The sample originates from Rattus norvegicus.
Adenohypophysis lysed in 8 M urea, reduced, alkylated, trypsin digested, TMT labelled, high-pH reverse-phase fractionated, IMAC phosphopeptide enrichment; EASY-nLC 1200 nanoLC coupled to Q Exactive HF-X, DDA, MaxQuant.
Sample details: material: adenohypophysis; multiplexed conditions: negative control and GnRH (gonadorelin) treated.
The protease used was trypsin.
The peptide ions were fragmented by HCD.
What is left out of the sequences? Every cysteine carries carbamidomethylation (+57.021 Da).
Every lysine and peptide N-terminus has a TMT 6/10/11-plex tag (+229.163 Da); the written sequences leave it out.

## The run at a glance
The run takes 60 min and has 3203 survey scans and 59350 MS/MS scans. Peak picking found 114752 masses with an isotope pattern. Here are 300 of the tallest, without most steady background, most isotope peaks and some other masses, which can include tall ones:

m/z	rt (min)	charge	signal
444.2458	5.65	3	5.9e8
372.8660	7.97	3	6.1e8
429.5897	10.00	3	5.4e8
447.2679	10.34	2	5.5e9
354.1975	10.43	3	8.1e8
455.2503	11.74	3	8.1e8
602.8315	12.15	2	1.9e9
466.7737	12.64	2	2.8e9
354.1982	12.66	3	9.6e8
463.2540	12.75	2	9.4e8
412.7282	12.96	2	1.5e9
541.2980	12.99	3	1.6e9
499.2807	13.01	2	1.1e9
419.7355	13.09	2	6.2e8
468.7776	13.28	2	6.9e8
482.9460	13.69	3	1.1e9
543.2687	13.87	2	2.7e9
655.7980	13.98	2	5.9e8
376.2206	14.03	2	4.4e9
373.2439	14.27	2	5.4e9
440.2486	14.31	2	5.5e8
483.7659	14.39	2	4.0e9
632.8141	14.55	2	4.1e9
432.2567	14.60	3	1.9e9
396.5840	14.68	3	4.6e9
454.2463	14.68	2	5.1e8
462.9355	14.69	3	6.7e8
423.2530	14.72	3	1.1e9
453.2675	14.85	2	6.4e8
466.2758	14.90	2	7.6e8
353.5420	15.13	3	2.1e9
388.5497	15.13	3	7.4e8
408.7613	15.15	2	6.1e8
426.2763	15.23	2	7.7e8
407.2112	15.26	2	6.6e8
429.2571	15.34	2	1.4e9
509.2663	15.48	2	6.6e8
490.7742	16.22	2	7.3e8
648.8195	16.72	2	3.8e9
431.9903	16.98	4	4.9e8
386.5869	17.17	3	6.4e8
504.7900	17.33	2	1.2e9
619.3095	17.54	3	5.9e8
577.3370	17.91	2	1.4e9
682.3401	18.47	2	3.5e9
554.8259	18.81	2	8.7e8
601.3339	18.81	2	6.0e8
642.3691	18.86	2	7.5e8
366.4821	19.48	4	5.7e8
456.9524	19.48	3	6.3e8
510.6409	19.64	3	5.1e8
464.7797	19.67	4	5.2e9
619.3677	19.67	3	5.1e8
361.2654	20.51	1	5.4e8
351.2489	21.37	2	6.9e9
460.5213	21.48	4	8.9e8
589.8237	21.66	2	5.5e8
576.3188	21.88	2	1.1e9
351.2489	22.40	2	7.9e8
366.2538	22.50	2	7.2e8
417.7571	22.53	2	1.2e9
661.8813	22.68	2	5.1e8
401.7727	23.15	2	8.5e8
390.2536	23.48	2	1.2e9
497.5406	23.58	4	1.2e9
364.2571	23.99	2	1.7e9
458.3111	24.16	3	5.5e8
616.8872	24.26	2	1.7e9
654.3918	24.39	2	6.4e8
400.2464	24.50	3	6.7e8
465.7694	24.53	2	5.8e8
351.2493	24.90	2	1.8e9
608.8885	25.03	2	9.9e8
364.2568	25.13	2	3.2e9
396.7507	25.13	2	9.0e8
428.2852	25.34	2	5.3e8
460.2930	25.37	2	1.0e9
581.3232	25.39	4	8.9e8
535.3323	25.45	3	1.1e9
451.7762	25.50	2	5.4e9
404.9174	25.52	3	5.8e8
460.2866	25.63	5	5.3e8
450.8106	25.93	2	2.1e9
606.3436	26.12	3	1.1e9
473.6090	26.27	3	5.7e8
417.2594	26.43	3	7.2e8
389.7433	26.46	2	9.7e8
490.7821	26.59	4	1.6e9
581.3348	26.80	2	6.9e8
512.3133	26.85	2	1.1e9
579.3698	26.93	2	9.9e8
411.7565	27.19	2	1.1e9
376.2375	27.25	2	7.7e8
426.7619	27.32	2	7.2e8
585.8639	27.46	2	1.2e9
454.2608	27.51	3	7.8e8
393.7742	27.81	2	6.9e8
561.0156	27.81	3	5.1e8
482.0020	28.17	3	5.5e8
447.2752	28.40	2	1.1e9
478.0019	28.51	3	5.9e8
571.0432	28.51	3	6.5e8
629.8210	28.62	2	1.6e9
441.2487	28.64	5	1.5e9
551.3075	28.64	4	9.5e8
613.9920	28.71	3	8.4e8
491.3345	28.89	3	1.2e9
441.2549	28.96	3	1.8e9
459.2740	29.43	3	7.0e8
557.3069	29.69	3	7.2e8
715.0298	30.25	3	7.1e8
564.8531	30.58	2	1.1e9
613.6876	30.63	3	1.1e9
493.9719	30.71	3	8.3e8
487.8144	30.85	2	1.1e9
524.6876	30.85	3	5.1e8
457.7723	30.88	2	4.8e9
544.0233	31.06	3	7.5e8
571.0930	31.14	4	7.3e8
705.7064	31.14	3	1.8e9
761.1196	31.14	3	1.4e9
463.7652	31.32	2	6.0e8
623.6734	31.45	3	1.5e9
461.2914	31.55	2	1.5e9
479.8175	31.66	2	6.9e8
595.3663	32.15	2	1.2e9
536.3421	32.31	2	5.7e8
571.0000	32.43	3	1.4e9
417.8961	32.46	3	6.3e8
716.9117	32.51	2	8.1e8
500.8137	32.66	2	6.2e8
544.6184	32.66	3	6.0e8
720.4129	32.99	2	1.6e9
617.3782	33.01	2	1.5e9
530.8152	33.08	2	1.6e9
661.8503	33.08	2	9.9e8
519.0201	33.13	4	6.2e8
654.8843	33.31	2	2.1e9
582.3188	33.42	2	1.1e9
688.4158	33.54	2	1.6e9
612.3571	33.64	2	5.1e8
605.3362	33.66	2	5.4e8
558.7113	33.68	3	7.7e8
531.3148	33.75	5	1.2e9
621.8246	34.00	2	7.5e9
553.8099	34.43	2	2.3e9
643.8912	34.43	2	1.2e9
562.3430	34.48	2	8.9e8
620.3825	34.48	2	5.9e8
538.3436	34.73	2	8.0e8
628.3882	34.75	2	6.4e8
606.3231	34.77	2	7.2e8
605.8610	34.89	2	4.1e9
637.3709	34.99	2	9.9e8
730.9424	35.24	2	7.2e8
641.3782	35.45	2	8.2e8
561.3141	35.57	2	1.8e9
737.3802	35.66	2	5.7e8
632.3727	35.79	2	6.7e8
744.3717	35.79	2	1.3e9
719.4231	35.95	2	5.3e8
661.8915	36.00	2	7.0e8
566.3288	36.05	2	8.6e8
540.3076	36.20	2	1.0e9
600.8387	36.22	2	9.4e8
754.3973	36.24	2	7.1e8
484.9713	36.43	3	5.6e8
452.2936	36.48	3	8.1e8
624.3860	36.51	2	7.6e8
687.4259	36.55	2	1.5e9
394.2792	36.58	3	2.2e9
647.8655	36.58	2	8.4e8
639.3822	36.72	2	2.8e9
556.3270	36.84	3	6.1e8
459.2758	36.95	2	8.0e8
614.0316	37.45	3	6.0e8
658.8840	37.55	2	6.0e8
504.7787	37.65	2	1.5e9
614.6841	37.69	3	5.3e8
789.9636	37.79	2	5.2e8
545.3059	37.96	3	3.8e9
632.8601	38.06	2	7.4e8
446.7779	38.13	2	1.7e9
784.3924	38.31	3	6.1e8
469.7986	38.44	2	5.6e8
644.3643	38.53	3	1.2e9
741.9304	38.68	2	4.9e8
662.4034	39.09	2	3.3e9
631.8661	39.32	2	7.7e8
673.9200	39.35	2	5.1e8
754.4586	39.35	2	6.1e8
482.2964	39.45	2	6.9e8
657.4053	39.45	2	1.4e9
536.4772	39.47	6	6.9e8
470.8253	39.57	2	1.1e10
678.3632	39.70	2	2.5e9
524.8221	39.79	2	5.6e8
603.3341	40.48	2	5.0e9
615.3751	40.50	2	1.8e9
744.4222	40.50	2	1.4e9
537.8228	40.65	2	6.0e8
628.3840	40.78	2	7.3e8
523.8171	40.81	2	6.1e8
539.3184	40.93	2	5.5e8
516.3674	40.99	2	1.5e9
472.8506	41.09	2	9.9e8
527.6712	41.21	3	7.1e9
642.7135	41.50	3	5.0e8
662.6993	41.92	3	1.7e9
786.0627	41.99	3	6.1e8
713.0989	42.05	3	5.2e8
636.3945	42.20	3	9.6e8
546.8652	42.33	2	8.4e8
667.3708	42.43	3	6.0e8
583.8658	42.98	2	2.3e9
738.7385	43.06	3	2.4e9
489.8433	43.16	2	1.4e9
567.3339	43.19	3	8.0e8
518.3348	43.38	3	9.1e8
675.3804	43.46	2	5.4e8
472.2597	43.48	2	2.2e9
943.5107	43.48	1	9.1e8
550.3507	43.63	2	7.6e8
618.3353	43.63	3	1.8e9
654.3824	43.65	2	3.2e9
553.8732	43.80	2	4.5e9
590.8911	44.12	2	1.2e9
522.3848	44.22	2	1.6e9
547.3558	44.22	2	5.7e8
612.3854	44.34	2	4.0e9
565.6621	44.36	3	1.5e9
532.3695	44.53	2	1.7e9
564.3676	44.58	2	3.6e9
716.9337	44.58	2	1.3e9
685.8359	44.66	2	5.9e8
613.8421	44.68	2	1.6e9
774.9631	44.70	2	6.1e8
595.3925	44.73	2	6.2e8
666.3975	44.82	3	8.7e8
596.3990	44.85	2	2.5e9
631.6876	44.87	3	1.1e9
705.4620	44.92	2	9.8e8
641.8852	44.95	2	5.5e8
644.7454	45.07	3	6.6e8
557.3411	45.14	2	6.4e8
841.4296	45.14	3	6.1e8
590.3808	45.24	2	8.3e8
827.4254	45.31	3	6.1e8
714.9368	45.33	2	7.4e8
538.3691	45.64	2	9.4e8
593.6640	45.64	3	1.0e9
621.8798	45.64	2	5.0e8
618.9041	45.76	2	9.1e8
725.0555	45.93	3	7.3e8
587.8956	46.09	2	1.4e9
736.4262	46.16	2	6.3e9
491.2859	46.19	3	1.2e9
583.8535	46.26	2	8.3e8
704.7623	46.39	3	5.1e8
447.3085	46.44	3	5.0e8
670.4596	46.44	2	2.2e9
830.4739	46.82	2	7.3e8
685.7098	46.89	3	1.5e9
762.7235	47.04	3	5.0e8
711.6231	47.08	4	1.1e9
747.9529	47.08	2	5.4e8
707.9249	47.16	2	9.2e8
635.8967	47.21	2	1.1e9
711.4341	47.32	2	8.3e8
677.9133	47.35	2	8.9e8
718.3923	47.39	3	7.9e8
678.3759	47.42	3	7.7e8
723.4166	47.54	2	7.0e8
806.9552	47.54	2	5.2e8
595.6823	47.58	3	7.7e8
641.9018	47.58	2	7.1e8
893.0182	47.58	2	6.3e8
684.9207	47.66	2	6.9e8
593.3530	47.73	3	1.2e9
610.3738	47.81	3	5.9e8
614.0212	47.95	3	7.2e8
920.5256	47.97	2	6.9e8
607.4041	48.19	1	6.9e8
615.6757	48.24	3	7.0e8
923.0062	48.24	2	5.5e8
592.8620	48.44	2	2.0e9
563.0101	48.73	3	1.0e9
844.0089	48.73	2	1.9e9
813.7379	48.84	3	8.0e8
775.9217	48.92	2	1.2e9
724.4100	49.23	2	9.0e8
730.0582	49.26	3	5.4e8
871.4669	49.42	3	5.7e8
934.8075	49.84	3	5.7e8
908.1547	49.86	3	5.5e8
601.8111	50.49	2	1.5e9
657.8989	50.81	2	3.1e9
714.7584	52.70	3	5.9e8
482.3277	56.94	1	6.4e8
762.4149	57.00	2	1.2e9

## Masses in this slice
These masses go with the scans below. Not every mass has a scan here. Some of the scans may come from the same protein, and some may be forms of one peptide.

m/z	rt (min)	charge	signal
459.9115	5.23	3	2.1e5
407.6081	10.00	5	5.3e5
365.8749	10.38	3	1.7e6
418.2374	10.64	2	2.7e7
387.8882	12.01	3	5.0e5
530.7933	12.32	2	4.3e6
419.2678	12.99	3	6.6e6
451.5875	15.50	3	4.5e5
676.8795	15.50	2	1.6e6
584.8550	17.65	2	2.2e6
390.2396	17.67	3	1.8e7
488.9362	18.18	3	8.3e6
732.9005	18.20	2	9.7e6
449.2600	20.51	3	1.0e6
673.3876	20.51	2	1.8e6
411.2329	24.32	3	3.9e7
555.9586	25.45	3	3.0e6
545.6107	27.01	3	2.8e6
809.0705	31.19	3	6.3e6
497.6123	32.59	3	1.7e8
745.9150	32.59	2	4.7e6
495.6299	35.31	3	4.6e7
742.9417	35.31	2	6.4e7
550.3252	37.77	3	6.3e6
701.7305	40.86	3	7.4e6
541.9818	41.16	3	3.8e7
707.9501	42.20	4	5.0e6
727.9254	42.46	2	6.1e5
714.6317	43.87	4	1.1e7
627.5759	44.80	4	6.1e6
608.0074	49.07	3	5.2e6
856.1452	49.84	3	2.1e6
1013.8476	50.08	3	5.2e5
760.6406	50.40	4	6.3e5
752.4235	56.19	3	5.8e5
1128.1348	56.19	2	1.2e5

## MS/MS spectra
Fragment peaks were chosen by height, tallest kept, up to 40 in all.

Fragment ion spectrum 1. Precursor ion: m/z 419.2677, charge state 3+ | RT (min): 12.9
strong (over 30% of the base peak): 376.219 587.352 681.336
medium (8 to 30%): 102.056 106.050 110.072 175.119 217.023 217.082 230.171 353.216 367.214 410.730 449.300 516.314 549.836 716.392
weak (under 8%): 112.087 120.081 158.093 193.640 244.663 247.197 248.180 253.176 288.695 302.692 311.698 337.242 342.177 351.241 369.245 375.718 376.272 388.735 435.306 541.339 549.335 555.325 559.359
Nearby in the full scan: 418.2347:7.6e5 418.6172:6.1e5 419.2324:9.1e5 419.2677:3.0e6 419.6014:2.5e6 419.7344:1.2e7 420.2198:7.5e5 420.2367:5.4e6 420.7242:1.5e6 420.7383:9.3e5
Peptide candidates:
  NKPVPSR, 90%
Ion assignments: y1 = 175.12 | y5 = 555.33 | b2++ = 351.24 | b4++ = 449.30 | b6++ = 541.34 | y1-NH3 = 158.09 | y3-NH3 = 342.18 | immonium R-NH3 = 112.09 | whole tag = 230.17

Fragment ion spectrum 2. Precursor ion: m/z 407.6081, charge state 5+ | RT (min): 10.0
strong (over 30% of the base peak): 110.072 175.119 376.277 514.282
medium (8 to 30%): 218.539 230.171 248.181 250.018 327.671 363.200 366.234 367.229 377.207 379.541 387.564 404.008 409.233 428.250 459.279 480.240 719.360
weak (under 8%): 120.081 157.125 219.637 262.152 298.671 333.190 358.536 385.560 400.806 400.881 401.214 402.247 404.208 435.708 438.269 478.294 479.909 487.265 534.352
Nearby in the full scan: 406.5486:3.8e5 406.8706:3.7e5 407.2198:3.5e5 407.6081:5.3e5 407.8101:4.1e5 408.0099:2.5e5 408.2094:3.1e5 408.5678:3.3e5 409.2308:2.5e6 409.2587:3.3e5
Peptide candidates:
  MAVRPQDHSEGPHTSR, 90%
Ion assignments: y1 = 175.12 | y2 = 262.15 | y3 = 363.20 | y6++ = 327.67 | y8++ = 435.71 | b7++ = 514.28 | b11++ = 719.36 | b11+++ = 479.91 | parent-H2O^5 = 404.01 | parent-NH3^5 = 404.21 | immonium H = 110.07 | whole tag = 230.17 | b11+++ isotope = 480.24

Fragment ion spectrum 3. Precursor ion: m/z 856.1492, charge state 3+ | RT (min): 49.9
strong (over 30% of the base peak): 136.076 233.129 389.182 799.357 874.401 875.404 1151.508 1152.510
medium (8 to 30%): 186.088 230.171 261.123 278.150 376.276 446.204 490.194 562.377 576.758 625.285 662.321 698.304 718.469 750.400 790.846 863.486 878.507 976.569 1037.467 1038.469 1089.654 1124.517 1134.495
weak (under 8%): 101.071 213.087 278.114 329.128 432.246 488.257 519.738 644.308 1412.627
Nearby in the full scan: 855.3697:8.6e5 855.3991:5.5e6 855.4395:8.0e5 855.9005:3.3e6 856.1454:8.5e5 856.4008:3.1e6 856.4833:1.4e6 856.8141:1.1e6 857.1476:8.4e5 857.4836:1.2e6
Peptide candidates:
  TGAQYILLPCASALCGVSVK, 90%
Ion assignments: y1 = 376.28 | y3 = 562.38 | y5 = 718.47 | y6 = 878.51 | b5 = 750.40 | b6 = 863.49 | b7 = 976.57 | b8 = 1089.65 | int(PCA) = 329.13 | immonium Q = 101.07 | immonium Y = 136.08 | whole tag = 230.17

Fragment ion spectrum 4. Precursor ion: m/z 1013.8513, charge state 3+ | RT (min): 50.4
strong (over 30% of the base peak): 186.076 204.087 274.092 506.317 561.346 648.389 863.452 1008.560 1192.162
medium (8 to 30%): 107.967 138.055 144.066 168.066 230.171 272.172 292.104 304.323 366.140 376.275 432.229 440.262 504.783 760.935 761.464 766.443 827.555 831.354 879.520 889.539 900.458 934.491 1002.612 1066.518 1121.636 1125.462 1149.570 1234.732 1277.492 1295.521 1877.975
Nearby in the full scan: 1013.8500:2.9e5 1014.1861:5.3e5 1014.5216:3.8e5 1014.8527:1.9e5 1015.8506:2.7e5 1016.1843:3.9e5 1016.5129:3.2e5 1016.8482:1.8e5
Peptide candidates:
  YLPYLELLSQAPTANAHPR plus O-linked sugar of composition HexNAc1Hex1NeuAc1 (+656.228 Da), site not determined, 90%
Ion assignments: y2 = 272.17 | y8 = 863.45 | y8++ = 432.23 | y9 = 934.49 | y11 = 1149.57 | y17 = 1877.98 | b2 = 506.32 | b4 = 766.44 | b5 = 879.52 | b6 = 1008.56 | b7 = 1121.64 | b8 = 1234.73 | ox HexNAc fragment = 138.06 | ox HexNAc fragment = 144.07 | ox HexNAc-2H2O = 168.07 | ox HexNAc-H2O = 186.08 | ox HexNAc = 204.09 | ox NeuAc-H2O = 274.09 | ox NeuAc = 292.10 | ox HexHexNAc = 366.14 | Y0++ = 1192.16 | whole tag = 230.17

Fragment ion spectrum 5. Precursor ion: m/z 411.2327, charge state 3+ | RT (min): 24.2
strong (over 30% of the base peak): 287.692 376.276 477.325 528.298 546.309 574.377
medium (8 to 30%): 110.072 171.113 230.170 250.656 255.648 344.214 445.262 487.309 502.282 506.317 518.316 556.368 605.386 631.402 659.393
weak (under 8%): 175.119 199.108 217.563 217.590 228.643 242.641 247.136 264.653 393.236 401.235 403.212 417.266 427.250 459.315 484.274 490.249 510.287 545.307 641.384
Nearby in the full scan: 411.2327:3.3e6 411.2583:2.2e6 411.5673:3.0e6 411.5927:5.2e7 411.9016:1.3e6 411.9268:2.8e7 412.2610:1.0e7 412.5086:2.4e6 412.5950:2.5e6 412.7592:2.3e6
Peptide candidates:
  YLVHSPMR, 90%
Ion assignments: y1 = 175.12 | y3 = 403.21 | y4 = 490.25 | b1 = 393.24 | b2 = 506.32 | b3 = 605.39 | immonium H = 110.07 | whole tag = 230.17

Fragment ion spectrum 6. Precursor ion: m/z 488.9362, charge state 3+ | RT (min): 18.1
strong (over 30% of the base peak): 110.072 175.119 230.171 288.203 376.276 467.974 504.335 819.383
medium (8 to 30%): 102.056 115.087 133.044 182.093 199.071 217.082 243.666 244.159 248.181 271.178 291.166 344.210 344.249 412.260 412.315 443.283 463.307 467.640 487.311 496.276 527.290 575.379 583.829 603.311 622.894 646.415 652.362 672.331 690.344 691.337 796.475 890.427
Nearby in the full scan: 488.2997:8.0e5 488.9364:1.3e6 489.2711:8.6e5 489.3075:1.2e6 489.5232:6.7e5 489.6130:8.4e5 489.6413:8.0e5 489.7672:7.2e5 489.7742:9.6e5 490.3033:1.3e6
Peptide candidates:
  NVCSEAAQK, 99%
Ion assignments: y1 = 376.28 | y2 = 504.34 | y3 = 575.38 | y4 = 646.42 | b1 = 344.21 | b2 = 443.28 | b3 = 603.31 | b4 = 690.34 | b5 = 819.38 | b6 = 890.43 | y2-NH3 = 487.31 | y2-NH3++ = 244.16 | b4-H2O = 672.33 | immonium E = 102.06 | immonium C(cam) = 133.04 | whole tag = 230.17

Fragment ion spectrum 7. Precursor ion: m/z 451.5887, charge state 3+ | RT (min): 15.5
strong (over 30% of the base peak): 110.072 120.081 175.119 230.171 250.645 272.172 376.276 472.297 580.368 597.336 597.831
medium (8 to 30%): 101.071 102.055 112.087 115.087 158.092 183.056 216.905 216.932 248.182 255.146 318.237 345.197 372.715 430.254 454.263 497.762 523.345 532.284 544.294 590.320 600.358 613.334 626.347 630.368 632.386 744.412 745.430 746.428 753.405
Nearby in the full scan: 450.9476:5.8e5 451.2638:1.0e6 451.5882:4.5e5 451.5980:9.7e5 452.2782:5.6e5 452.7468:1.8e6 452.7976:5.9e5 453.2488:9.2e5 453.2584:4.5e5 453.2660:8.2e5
Peptide candidates:
  ELQPQQQPR, 95%
Ion assignments: y1 = 175.12 | y2 = 272.17 | y6 = 753.41 | b2 = 472.30 | b3 = 600.36 | y1-NH3 = 158.09 | y2-NH3 = 255.15 | immonium Q = 101.07 | immonium E = 102.06 | immonium R-NH3 = 112.09 | whole tag = 230.17

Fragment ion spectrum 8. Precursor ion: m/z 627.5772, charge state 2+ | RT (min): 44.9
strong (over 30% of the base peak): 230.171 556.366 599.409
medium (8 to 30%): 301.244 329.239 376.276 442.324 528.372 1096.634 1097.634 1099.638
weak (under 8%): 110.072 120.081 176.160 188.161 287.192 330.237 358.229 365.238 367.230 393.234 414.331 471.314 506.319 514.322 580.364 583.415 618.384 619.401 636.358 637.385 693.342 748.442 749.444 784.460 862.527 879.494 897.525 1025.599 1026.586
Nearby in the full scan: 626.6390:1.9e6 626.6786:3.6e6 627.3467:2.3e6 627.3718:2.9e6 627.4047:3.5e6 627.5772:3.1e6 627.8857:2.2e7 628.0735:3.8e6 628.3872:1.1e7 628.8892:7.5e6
Peptide candidates: unknown
Part of the spectrum fits: GAIFGGFK/2 at m/z 627.89, with b2 = 358.23 | y1 = 376.28 | b3 = 471.31 | y3 = 580.36 | b4 = 618.38 | y4 = 637.39 | y5 = 784.46 | b7 = 879.49

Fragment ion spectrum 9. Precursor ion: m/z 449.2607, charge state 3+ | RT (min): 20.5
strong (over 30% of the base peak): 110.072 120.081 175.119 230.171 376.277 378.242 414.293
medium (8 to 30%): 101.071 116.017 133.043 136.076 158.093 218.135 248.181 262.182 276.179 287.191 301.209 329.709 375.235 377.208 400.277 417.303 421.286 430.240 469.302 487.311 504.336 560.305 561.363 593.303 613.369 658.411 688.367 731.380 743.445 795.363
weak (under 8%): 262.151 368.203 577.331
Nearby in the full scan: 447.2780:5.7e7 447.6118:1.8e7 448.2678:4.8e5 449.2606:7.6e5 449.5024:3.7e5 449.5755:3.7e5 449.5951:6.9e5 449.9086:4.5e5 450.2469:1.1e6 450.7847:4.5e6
Peptide candidates:
  GLCQPGQK, 98%
Ion assignments: y1 = 376.28 | y2 = 504.34 | y3 = 561.36 | y4 = 658.41 | y4++ = 329.71 | b1 = 287.19 | b2 = 400.28 | b3 = 560.31 | b4 = 688.37 | y2-NH3 = 487.31 | immonium Q = 101.07 | immonium C(cam) = 133.04 | whole tag = 230.17

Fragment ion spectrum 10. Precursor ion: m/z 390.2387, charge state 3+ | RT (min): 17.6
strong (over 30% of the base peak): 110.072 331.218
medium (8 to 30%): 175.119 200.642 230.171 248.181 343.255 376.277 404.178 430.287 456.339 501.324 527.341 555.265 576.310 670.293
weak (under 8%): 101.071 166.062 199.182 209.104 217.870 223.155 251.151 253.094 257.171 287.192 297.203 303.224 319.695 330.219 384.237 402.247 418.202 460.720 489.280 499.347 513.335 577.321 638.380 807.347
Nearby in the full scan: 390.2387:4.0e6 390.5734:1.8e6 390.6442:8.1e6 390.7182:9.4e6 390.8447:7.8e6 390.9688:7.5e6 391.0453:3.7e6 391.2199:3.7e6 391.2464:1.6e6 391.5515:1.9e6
Peptide candidates:
  LLHSSGAVR, 99%
Ion assignments: y1 = 175.12 | y4 = 402.25 | y5 = 489.28 | y6 = 576.31 | b1 = 343.26 | b2 = 456.34 | b3++ = 297.20 | b5++ = 384.24 | immonium H = 110.07 | whole tag = 230.17
Probable second peptide in the scan: TPVLLHDHNER/4 at m/z 390.72, with b3 = 527.34 | y4 = 555.27 | y5 = 670.29 | y6 = 807.35

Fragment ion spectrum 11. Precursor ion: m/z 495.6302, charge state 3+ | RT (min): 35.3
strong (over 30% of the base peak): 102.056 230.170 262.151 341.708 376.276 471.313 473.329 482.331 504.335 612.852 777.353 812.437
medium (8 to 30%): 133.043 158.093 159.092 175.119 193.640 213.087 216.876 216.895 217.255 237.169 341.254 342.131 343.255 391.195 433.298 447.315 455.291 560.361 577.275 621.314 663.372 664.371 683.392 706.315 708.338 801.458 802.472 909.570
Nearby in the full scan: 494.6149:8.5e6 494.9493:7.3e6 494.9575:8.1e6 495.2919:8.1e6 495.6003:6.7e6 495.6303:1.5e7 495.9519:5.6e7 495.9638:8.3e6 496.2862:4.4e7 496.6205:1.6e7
Peptide candidates:
  LQPDELSPK, 99%
Ion assignments: y1 = 376.28 | y2 = 473.33 | y2++ = 237.17 | y3 = 560.36 | b1 = 343.26 | b2 = 471.31 | b4 = 683.39 | b5 = 812.44 | int(PDE) = 342.13 | immonium E = 102.06 | whole tag = 230.17

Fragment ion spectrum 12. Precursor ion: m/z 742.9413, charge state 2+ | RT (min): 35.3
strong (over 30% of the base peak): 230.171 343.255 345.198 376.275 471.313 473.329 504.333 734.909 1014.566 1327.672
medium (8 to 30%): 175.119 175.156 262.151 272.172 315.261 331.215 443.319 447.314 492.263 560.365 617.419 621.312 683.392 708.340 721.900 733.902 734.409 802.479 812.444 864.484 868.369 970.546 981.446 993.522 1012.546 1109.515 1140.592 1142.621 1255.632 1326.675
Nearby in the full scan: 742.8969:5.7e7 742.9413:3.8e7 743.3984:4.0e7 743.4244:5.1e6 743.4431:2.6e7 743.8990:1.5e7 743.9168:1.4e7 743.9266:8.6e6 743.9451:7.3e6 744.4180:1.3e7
The same neutral mass as scan 11, at another charge and at about the same time. Shared peaks include scan 11's b1, b2, b4, b5, y1, y2 and y3.
Peptide candidates:
  LQPDELSPK, 99%
Ion assignments: y1 = 376.28 | y2 = 473.33 | y3 = 560.37 | y5 = 802.48 | y7 = 1014.57 | y8 = 1142.62 | b1 = 343.26 | b2 = 471.31 | b4 = 683.39 | b5 = 812.44 | b7 = 1012.55 | a1 = 315.26 | a2 = 443.32 | whole tag = 230.17
Probable second peptide in the scan: DFESCLGAK/2 at m/z 742.90, with y2 = 447.31 | b2 = 492.26 | y3 = 504.33 | y4 = 617.42 | b3 = 621.31 | b4 = 708.34 | y6 = 864.48 | b5 = 868.37 | y7 = 993.52 | b8 = 1109.52 | y8 = 1140.59

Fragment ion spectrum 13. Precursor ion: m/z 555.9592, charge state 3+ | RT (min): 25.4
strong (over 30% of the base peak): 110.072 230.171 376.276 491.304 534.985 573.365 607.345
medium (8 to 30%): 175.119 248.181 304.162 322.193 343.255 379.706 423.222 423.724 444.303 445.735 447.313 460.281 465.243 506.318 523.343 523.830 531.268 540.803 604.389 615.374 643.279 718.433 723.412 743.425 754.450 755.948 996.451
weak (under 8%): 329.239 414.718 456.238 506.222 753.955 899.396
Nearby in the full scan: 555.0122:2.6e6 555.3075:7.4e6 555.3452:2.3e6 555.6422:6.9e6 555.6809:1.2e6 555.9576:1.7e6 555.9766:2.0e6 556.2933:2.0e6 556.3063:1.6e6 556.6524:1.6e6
Peptide candidates:
  VMLPPGAQHSDER, 99%
Ion assignments: y1 = 175.12 | y2 = 304.16 | y4 = 506.22 | y5 = 643.28 | y8 = 899.40 | y9 = 996.45 | b1 = 329.24 | b2 = 460.28 | b3 = 573.37 | immonium H = 110.07 | whole tag = 230.17

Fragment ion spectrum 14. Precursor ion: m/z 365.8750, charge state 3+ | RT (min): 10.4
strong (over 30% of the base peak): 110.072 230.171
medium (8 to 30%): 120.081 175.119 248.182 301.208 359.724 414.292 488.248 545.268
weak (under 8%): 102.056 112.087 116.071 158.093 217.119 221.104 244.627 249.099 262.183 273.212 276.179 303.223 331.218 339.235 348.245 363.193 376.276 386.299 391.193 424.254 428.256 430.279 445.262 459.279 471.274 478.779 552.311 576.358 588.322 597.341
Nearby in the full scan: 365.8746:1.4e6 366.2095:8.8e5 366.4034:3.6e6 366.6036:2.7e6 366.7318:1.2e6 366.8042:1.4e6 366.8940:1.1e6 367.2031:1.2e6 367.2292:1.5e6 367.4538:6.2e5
Peptide candidates:
  AIHGPSER, 99%
Ion assignments: y1 = 175.12 | y3 = 391.19 | y4 = 488.25 | y4++ = 244.63 | y5 = 545.27 | b1 = 301.21 | b2 = 414.29 | b3++ = 276.18 | y1-NH3 = 158.09 | a1 = 273.21 | a2 = 386.30 | immonium E = 102.06 | immonium H = 110.07 | immonium R-NH3 = 112.09 | whole tag = 230.17

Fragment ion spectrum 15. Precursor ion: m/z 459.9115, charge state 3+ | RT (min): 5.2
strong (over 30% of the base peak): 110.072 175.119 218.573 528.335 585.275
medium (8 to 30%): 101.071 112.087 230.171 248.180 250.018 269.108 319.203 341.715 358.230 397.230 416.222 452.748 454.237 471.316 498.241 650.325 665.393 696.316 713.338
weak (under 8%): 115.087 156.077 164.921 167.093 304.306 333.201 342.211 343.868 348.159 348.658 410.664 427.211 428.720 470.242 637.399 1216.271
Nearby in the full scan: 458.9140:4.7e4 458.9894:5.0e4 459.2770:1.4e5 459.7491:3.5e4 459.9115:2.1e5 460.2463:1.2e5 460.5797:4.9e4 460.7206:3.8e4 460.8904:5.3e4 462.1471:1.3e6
Peptide candidates:
  QLGHQSAHRD, 99%
Ion assignments: y3 = 427.21 | y4 = 498.24 | y5 = 585.28 | y6 = 713.34 | b1 = 358.23 | b2 = 471.32 | b3 = 528.34 | b4 = 665.39 | b4++ = 333.20 | b5++ = 397.23 | y6-NH3++ = 348.66 | a4 = 637.40 | parent-NH3+++ = 454.24 | immonium Q = 101.07 | immonium H = 110.07 | immonium R-NH3 = 112.09 | whole tag = 230.17

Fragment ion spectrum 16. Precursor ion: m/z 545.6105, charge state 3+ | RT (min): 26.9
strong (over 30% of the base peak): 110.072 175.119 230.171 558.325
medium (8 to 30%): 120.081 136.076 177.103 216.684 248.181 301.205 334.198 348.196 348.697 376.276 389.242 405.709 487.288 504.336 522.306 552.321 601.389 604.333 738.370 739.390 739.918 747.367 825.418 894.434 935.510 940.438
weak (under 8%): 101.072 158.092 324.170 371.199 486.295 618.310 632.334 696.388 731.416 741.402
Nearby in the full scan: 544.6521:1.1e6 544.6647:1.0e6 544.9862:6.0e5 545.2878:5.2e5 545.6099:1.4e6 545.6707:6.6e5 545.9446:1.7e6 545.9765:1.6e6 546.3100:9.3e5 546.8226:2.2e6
Peptide candidates:
  CLTHFEVSEQR, 99%
Ion assignments: y1 = 175.12 | y6 = 747.37 | y7 = 894.43 | b3 = 604.33 | b4 = 741.40 | b4++ = 371.20 | y1-NH3 = 158.09 | immonium Q = 101.07 | immonium H = 110.07 | immonium F = 120.08 | whole tag = 230.17

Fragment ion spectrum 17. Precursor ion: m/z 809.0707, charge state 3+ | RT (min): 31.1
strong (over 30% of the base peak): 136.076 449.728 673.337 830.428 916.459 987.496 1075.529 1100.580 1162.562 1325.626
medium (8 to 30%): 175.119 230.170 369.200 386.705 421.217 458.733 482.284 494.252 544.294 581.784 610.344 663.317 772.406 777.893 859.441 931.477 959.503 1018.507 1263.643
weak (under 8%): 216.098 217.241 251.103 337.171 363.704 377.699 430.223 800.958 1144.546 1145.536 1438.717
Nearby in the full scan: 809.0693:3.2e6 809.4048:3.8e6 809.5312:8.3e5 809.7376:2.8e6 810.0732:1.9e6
Peptide candidates:
  EGQEVSGALYSGSTGYQIGHR, 99%
Ion assignments: y1 = 175.12 | y3 = 369.20 | y4 = 482.28 | y5 = 610.34 | y7 = 830.43 | y8 = 931.48 | y9 = 1018.51 | y10 = 1075.53 | y11 = 1162.56 | y11++ = 581.78 | y12 = 1325.63 | y12++ = 663.32 | y13 = 1438.72 | b3 = 544.29 | b4 = 673.34 | b5 = 772.41 | b6 = 859.44 | b7 = 916.46 | b8 = 987.50 | b9 = 1100.58 | b10 = 1263.64 | y11-H2O = 1144.55 | y11-NH3 = 1145.54 | a8 = 959.50 | int(SGA) = 216.10 | int(YS) = 251.10 | immonium Y = 136.08 | whole tag = 230.17

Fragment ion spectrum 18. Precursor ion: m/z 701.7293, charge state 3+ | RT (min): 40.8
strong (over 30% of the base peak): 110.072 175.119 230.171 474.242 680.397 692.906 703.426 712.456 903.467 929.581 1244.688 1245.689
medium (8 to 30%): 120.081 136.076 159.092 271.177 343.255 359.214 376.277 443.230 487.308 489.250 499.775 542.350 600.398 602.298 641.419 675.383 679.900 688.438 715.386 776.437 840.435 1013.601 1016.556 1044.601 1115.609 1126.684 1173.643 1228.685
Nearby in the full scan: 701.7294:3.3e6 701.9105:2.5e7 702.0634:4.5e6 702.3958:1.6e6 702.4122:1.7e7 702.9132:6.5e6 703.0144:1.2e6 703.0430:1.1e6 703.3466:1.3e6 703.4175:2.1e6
Peptide candidates:
  VNVVAPGFIHTDM(ox)TK, 99%
Ion assignments: y1 = 376.28 | y5 = 840.44 | y6++ = 489.25 | b3 = 542.35 | b4 = 641.42 | b5 = 712.46 | b8 = 1013.60 | b9 = 1126.68 | y4-CH4SO = 675.38 | y5-CH4SO = 776.44 | y8-CH4SO = 1173.64 | parent-CH4SO+++ = 680.40 | immonium H = 110.07 | immonium F = 120.08 | whole tag = 230.17

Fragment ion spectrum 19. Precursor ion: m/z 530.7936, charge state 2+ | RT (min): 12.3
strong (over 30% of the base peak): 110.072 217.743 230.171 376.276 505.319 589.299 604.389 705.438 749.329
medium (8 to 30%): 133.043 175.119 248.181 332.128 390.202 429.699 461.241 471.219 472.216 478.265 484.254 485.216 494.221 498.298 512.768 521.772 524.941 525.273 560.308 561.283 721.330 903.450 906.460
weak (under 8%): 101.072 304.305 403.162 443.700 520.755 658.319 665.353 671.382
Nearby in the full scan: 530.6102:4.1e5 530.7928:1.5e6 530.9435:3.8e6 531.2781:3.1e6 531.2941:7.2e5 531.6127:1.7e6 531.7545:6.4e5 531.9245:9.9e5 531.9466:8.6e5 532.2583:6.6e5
Peptide candidates:
  CAVPQTR, 85%
  none of these, 15%
Ion assignments: y1 = 175.12 | y6 = 671.38 | b1 = 390.20 | b2 = 461.24 | b3 = 560.31 | y4-NH3 = 484.25 | immonium Q = 101.07 | immonium C(cam) = 133.04 | whole tag = 230.17
Probable second peptide in the scan: CAQCHTVEK/3 at m/z 530.94, with y1 = 376.28 | y2 = 505.32 | b3 = 589.30 | y3 = 604.39 | y4 = 705.44 | b4 = 749.33

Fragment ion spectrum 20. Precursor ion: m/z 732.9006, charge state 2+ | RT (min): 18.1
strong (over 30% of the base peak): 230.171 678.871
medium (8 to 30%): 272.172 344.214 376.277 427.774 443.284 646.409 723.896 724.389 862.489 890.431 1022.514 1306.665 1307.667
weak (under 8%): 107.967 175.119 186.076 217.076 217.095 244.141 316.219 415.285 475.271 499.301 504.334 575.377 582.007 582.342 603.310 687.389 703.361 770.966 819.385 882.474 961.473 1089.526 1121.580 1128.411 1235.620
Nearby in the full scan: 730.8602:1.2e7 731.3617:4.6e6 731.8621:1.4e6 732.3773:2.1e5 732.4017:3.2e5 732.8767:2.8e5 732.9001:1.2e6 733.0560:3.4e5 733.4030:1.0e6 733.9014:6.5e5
Same neutral mass as scan 6, in a different charge state and at about the same time. Recurring here: scan 6's b2, b3, b5, b6, y1, y2, y3 and y4.
Peptide candidates:
  NVCSEAAQK, 99%
Ion assignments: y1 = 376.28 | y2 = 504.33 | y3 = 575.38 | y4 = 646.41 | y6 = 862.49 | y7 = 1022.51 | y8 = 1121.58 | b1 = 344.21 | b2 = 443.28 | b3 = 603.31 | b5 = 819.39 | b6 = 890.43 | b7 = 961.47 | b8 = 1089.53 | a1 = 316.22 | a2 = 415.29 | parent-H2O++ = 723.90 | parent-NH3++ = 724.39 | whole tag = 230.17

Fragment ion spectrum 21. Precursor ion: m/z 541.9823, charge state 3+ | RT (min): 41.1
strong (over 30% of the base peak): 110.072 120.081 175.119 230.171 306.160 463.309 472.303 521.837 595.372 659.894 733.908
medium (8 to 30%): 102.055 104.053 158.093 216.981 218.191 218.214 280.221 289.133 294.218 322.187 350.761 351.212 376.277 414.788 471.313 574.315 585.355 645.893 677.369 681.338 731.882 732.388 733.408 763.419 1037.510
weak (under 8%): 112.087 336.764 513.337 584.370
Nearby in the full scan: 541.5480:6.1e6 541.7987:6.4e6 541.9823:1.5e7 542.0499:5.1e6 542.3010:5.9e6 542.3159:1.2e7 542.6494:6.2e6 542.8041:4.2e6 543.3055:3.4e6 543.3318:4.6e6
Peptide candidates:
  KLQDVFEMR, 99%
Ion assignments: y1 = 175.12 | y2 = 306.16 | y5 = 681.34 | y8 = 1037.51 | b1++ = 294.22 | b2++ = 350.76 | b3++ = 414.79 | b4++ = 472.30 | b5++ = 521.84 | b6++ = 595.37 | b7++ = 659.89 | y1-NH3 = 158.09 | y2-NH3 = 289.13 | immonium E = 102.06 | immonium M = 104.05 | immonium R-NH3 = 112.09 | immonium F = 120.08 | whole tag = 230.17

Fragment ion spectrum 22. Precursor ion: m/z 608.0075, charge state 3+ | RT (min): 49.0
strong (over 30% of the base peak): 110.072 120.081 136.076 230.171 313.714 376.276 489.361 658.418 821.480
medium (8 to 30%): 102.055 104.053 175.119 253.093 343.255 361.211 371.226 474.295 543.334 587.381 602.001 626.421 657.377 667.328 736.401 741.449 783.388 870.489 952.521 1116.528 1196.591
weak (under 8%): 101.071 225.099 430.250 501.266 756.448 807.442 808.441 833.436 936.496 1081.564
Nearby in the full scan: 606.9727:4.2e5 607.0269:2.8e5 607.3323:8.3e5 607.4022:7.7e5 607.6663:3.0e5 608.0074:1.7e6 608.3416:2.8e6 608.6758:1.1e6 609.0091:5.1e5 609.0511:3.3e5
Peptide candidates:
  MILAYMEDHLK, 99%
Ion assignments: y1 = 376.28 | y2 = 489.36 | y3 = 626.42 | y3++ = 313.71 | y4 = 741.45 | y4++ = 371.23 | y5 = 870.49 | y6++ = 501.27 | b1 = 361.21 | b2 = 474.30 | b3 = 587.38 | b4 = 658.42 | b5 = 821.48 | b6 = 952.52 | b7 = 1081.56 | b8 = 1196.59 | b9++ = 667.33 | parent-H2O+++ = 602.00 | int(DH-CO) = 225.10 | int(DH) = 253.09 | immonium E = 102.06 | immonium M = 104.05 | immonium H = 110.07 | immonium Y = 136.08 | whole tag = 230.17

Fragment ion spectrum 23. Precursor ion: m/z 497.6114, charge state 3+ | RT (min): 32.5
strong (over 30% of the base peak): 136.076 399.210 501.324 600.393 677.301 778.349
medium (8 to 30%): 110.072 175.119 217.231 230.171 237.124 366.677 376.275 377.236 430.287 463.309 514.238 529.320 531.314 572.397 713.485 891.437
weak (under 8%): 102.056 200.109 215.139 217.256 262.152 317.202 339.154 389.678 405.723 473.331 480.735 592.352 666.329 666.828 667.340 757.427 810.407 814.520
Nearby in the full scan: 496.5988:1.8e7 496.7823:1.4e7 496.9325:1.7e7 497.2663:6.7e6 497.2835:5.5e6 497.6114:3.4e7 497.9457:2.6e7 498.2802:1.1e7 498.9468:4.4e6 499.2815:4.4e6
Peptide candidates:
  SLAVLTYDHSR, 99%
Ion assignments: y1 = 175.12 | y2 = 262.15 | y3 = 399.21 | y3++ = 200.11 | y4 = 514.24 | y5 = 677.30 | y5++ = 339.15 | y6 = 778.35 | y6++ = 389.68 | y7 = 891.44 | b1 = 317.20 | b2 = 430.29 | b3 = 501.32 | b4 = 600.39 | b6 = 814.52 | a3 = 473.33 | a4 = 572.40 | int(LT) = 215.14 | immonium H = 110.07 | immonium Y = 136.08 | whole tag = 230.17

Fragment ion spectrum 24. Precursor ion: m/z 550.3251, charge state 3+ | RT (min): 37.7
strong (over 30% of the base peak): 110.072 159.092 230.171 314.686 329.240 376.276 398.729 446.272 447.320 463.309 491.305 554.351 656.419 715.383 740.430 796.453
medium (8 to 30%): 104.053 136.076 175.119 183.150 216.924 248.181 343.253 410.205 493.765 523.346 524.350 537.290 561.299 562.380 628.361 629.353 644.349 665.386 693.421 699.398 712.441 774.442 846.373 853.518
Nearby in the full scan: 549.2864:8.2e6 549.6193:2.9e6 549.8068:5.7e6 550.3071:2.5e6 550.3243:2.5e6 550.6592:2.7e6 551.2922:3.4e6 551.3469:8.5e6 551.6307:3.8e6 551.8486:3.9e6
Peptide candidates:
  VPQWLPAHDK, 99%
Ion assignments: y1 = 376.28 | y2 = 491.31 | y3 = 628.36 | y3++ = 314.69 | y4 = 699.40 | y5 = 796.45 | y5++ = 398.73 | b1 = 329.24 | b3 = 554.35 | b4 = 740.43 | b5 = 853.52 | y6-H2O++ = 446.27 | immonium H = 110.07 | immonium W = 159.09 | whole tag = 230.17

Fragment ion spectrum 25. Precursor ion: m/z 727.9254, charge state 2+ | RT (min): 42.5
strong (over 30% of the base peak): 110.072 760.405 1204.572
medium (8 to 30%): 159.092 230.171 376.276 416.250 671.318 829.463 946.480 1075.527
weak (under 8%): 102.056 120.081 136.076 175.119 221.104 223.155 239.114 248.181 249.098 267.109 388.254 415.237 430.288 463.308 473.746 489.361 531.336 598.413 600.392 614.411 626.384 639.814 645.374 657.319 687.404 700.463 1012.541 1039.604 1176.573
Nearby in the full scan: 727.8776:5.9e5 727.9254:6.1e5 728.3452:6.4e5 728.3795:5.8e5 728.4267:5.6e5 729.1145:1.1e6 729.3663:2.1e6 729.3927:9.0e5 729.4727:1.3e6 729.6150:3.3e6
Peptide candidates:
  WPLPPGDSK, 95%
Ion assignments: y1 = 376.28 | y2 = 463.31 | y6 = 829.46 | y6++ = 415.24 | y8 = 1039.60 | b1 = 416.25 | b3 = 626.38 | a1 = 388.25 | immonium W = 159.09 | whole tag = 230.17

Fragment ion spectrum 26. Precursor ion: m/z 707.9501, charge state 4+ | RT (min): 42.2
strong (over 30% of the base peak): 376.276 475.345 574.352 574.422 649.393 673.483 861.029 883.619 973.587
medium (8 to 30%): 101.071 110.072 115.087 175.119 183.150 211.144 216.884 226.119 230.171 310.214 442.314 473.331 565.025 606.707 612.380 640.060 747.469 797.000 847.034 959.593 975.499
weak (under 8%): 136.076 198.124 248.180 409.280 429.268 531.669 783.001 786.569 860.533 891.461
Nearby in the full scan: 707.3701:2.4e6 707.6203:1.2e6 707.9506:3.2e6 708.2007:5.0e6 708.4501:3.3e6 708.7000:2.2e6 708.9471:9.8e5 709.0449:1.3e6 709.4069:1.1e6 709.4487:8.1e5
Peptide candidates:
  KQELRPPSVVQPQPLVVVK, 99%
Ion assignments: y1 = 376.28 | y2 = 475.35 | y4 = 673.48 | y5 = 786.57 | y6 = 883.62 | y6++ = 442.31 | b9++ = 747.47 | b10++ = 797.00 | b10+++ = 531.67 | b11++ = 861.03 | b11+++ = 574.35 | b12+++ = 606.71 | b13++ = 973.59 | b13+++ = 649.39 | int(PL-CO) = 183.15 | int(QP-CO) = 198.12 | int(PL) = 211.14 | int(QP) = 226.12 | int(PLV) = 310.21 | int(PLVV) = 409.28 | immonium Q = 101.07 | whole tag = 230.17

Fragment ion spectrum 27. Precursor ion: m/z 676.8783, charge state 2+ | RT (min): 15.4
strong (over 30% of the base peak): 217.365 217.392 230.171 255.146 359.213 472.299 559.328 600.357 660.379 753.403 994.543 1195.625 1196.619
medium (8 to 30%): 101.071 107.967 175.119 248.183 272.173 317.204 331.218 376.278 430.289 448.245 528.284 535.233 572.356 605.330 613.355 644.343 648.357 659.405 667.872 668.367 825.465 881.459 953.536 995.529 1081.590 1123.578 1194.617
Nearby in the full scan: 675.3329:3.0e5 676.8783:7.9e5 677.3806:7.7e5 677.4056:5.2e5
Same neutral mass as scan 7, at another charge and at about the same time. Recurring here: that scan's b2, b3, y1, y2 and y6.
Peptide candidates:
  ELQPQQQPR, 99%
Ion assignments: y1 = 175.12 | y2 = 272.17 | y4 = 528.28 | y6 = 753.40 | y7 = 881.46 | y8 = 994.54 | b1 = 359.21 | b2 = 472.30 | b3 = 600.36 | b5 = 825.47 | b6 = 953.54 | b7 = 1081.59 | y2-NH3 = 255.15 | a1 = 331.22 | a3 = 572.36 | parent-H2O++ = 667.87 | parent-NH3++ = 668.37 | immonium Q = 101.07 | whole tag = 230.17

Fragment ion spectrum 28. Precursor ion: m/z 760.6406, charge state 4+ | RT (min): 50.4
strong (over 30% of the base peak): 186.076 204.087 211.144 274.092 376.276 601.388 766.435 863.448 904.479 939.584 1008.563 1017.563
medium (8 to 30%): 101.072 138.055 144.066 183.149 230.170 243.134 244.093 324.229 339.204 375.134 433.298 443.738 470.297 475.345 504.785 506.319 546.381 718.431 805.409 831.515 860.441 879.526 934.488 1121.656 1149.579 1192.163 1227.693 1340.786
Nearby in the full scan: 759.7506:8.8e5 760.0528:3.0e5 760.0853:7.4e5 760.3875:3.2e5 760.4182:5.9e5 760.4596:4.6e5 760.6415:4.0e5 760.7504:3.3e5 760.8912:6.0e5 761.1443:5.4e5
Peptide candidates:
  YLPYLELLSQAPTANAHPR with O-linked sugar of composition HexNAc1Hex1NeuAc1 (+656.228 Da); the site is not settled, 90%
Ion assignments: y8 = 863.45 | y9 = 934.49 | y11 = 1149.58 | b2 = 506.32 | b4 = 766.44 | b5 = 879.53 | b6 = 1008.56 | b7 = 1121.66 | ox HexNAc fragment = 138.06 | ox HexNAc fragment = 144.07 | ox HexNAc-H2O = 186.08 | ox HexNAc = 204.09 | ox NeuAc-H2O = 274.09 | Y0++ = 1192.16 | immonium Q = 101.07 | whole tag = 230.17

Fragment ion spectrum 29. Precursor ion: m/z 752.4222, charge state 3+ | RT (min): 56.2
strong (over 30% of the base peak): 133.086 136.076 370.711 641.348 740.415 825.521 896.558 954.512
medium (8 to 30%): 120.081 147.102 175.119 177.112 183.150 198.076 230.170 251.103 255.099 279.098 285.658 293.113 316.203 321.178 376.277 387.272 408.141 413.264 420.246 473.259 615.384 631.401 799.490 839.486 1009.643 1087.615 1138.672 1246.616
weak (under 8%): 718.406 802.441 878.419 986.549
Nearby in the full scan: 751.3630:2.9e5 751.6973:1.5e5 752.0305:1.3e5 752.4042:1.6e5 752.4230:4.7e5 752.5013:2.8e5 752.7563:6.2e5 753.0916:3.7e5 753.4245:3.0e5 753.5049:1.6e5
Peptide candidates:
  ENPAVVDYELAPIIDLVR, 99%
Ion assignments: y1 = 175.12 | y3 = 387.27 | y5 = 615.38 | y7 = 825.52 | y7++ = 413.26 | y8 = 896.56 | y9 = 1009.64 | b2 = 473.26 | b4 = 641.35 | b5 = 740.42 | b6 = 839.49 | b7 = 954.51 | b9 = 1246.62 | int(DY-CO) = 251.10 | int(DY) = 279.10 | int(YE) = 293.11 | int(DYE) = 408.14 | immonium Y = 136.08 | whole tag = 230.17

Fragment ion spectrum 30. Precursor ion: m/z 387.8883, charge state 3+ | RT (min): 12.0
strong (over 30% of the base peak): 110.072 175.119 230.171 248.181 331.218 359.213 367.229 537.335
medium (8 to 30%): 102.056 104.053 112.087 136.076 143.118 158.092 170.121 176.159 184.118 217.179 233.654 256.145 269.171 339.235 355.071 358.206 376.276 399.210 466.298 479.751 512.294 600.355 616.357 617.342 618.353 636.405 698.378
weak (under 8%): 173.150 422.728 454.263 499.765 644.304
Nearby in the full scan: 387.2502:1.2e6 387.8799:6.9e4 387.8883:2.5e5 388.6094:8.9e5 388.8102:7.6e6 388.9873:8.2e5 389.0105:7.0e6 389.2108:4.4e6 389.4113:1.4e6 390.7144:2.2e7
Peptide candidates:
  HPWISHR, 85%
  none of these, 15%
Ion assignments: y1 = 175.12 | y3 = 399.21 | y4 = 512.29 | y5 = 698.38 | b1 = 367.23 | b1++ = 184.12 | y1-NH3 = 158.09 | a1 = 339.24 | immonium H = 110.07 | immonium R-NH3 = 112.09 | whole tag = 230.17

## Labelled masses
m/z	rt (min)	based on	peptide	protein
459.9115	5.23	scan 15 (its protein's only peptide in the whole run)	QLGHQSAHRD	Tnfaip1 (rests on one peptide)
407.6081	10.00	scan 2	MAVRPQDHSEGPHTSR	Ptprn2
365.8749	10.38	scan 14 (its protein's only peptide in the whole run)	AIHGPSER	Spats2l (rests on one peptide)
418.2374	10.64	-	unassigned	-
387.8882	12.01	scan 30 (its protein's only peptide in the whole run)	HPWISHR	Camk2a (rests on one peptide)
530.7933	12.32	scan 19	CAVPQTR	Fam234a
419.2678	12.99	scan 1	NKPVPSR	Fam234a
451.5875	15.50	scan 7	ELQPQQQPR	Afdn
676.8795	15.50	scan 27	ELQPQQQPR	Afdn
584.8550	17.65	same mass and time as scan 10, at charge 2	LLHSSGAVR	Fam234a
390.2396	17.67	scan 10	LLHSSGAVR	Fam234a
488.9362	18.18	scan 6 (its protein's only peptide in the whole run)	NVCSEAAQK	Rpe (rests on one peptide)
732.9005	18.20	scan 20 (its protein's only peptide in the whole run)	NVCSEAAQK	Rpe (rests on one peptide)
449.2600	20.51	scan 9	GLCQPGQK	C6
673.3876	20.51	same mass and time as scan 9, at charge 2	GLCQPGQK	C6
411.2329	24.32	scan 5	YLVHSPMR	Ptprn2
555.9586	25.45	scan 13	VMLPPGAQHSDER	Afdn
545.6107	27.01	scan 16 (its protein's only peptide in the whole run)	CLTHFEVSEQR	Senp6 (rests on one peptide)
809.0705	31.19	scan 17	EGQEVSGALYSGSTGYQIGHR	Fam234a
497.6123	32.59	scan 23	SLAVLTYDHSR	Ptprn2
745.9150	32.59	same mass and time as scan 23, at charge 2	SLAVLTYDHSR	Ptprn2
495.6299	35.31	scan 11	LQPDELSPK	Ptprn2
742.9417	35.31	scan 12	LQPDELSPK	Ptprn2
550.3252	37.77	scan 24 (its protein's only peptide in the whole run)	VPQWLPAHDK	Krcc1 (rests on one peptide)
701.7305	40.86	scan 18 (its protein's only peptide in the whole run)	VNVVAPGFIHTDM(ox)TK	Cbr4 (rests on one peptide)
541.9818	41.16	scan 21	KLQDVFEMR	Brd4
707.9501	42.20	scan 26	KQELRPPSVVQPQPLVVVK	Brd4
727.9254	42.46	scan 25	WPLPPGDSK	Ptprn2
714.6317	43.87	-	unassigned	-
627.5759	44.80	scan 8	unassigned	-
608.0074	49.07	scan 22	MILAYMEDHLK	Ptprn2
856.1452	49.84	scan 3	TGAQYILLPCASALCGVSVK	Fam234a
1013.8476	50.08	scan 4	YLPYLELLSQAPTANAHPR, carrying O-linked sugar of composition HexNAc1Hex1NeuAc1 (+656.228 Da) at an undetermined site	Ptprn2
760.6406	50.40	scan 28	YLPYLELLSQAPTANAHPR and O-linked sugar of composition HexNAc1Hex1NeuAc1 (+656.228 Da), position not fixed by the fragments	Ptprn2
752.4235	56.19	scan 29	ENPAVVDYELAPIIDLVR	C6
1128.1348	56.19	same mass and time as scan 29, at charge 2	ENPAVVDYELAPIIDLVR	C6

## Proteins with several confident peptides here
- Scans 1, 3, 10, 17 and 19: 5 peptides of Protein FAM234A (Fam234a, Q5M7W6). These scans cover residues 37-43, 162-168, 233-253, 271-290 and 321-329 of its 552 residues.
- Scans 2, 4, 5, 11, 12, 22, 23, 25 and 28: 7 peptides of Receptor-type tyrosine-protein phosphatase N2 (Ptprn2, Q63475). These scans cover residues 153-171, 220-228, 260-267, 281-289, 663-678, 719-729 and 765-775 of its 1004 residues.
- Scans 7, 13 and 27: 2 peptides of Afadin (Afdn, O35889). These scans cover residues 300-312 and 1485-1493 of its 1829 residues.
- Scans 9 and 29: 2 peptides of Complement component C6 (C6, Q811M5). These scans cover residues 478-495 and 771-778 of its 934 residues.
- Scans 21 and 26: 2 peptides of Bromodomain containing 4 (Brd4, D3ZGX8). These scans cover residues 695-703 and 1349-1367 of its 1619 residues.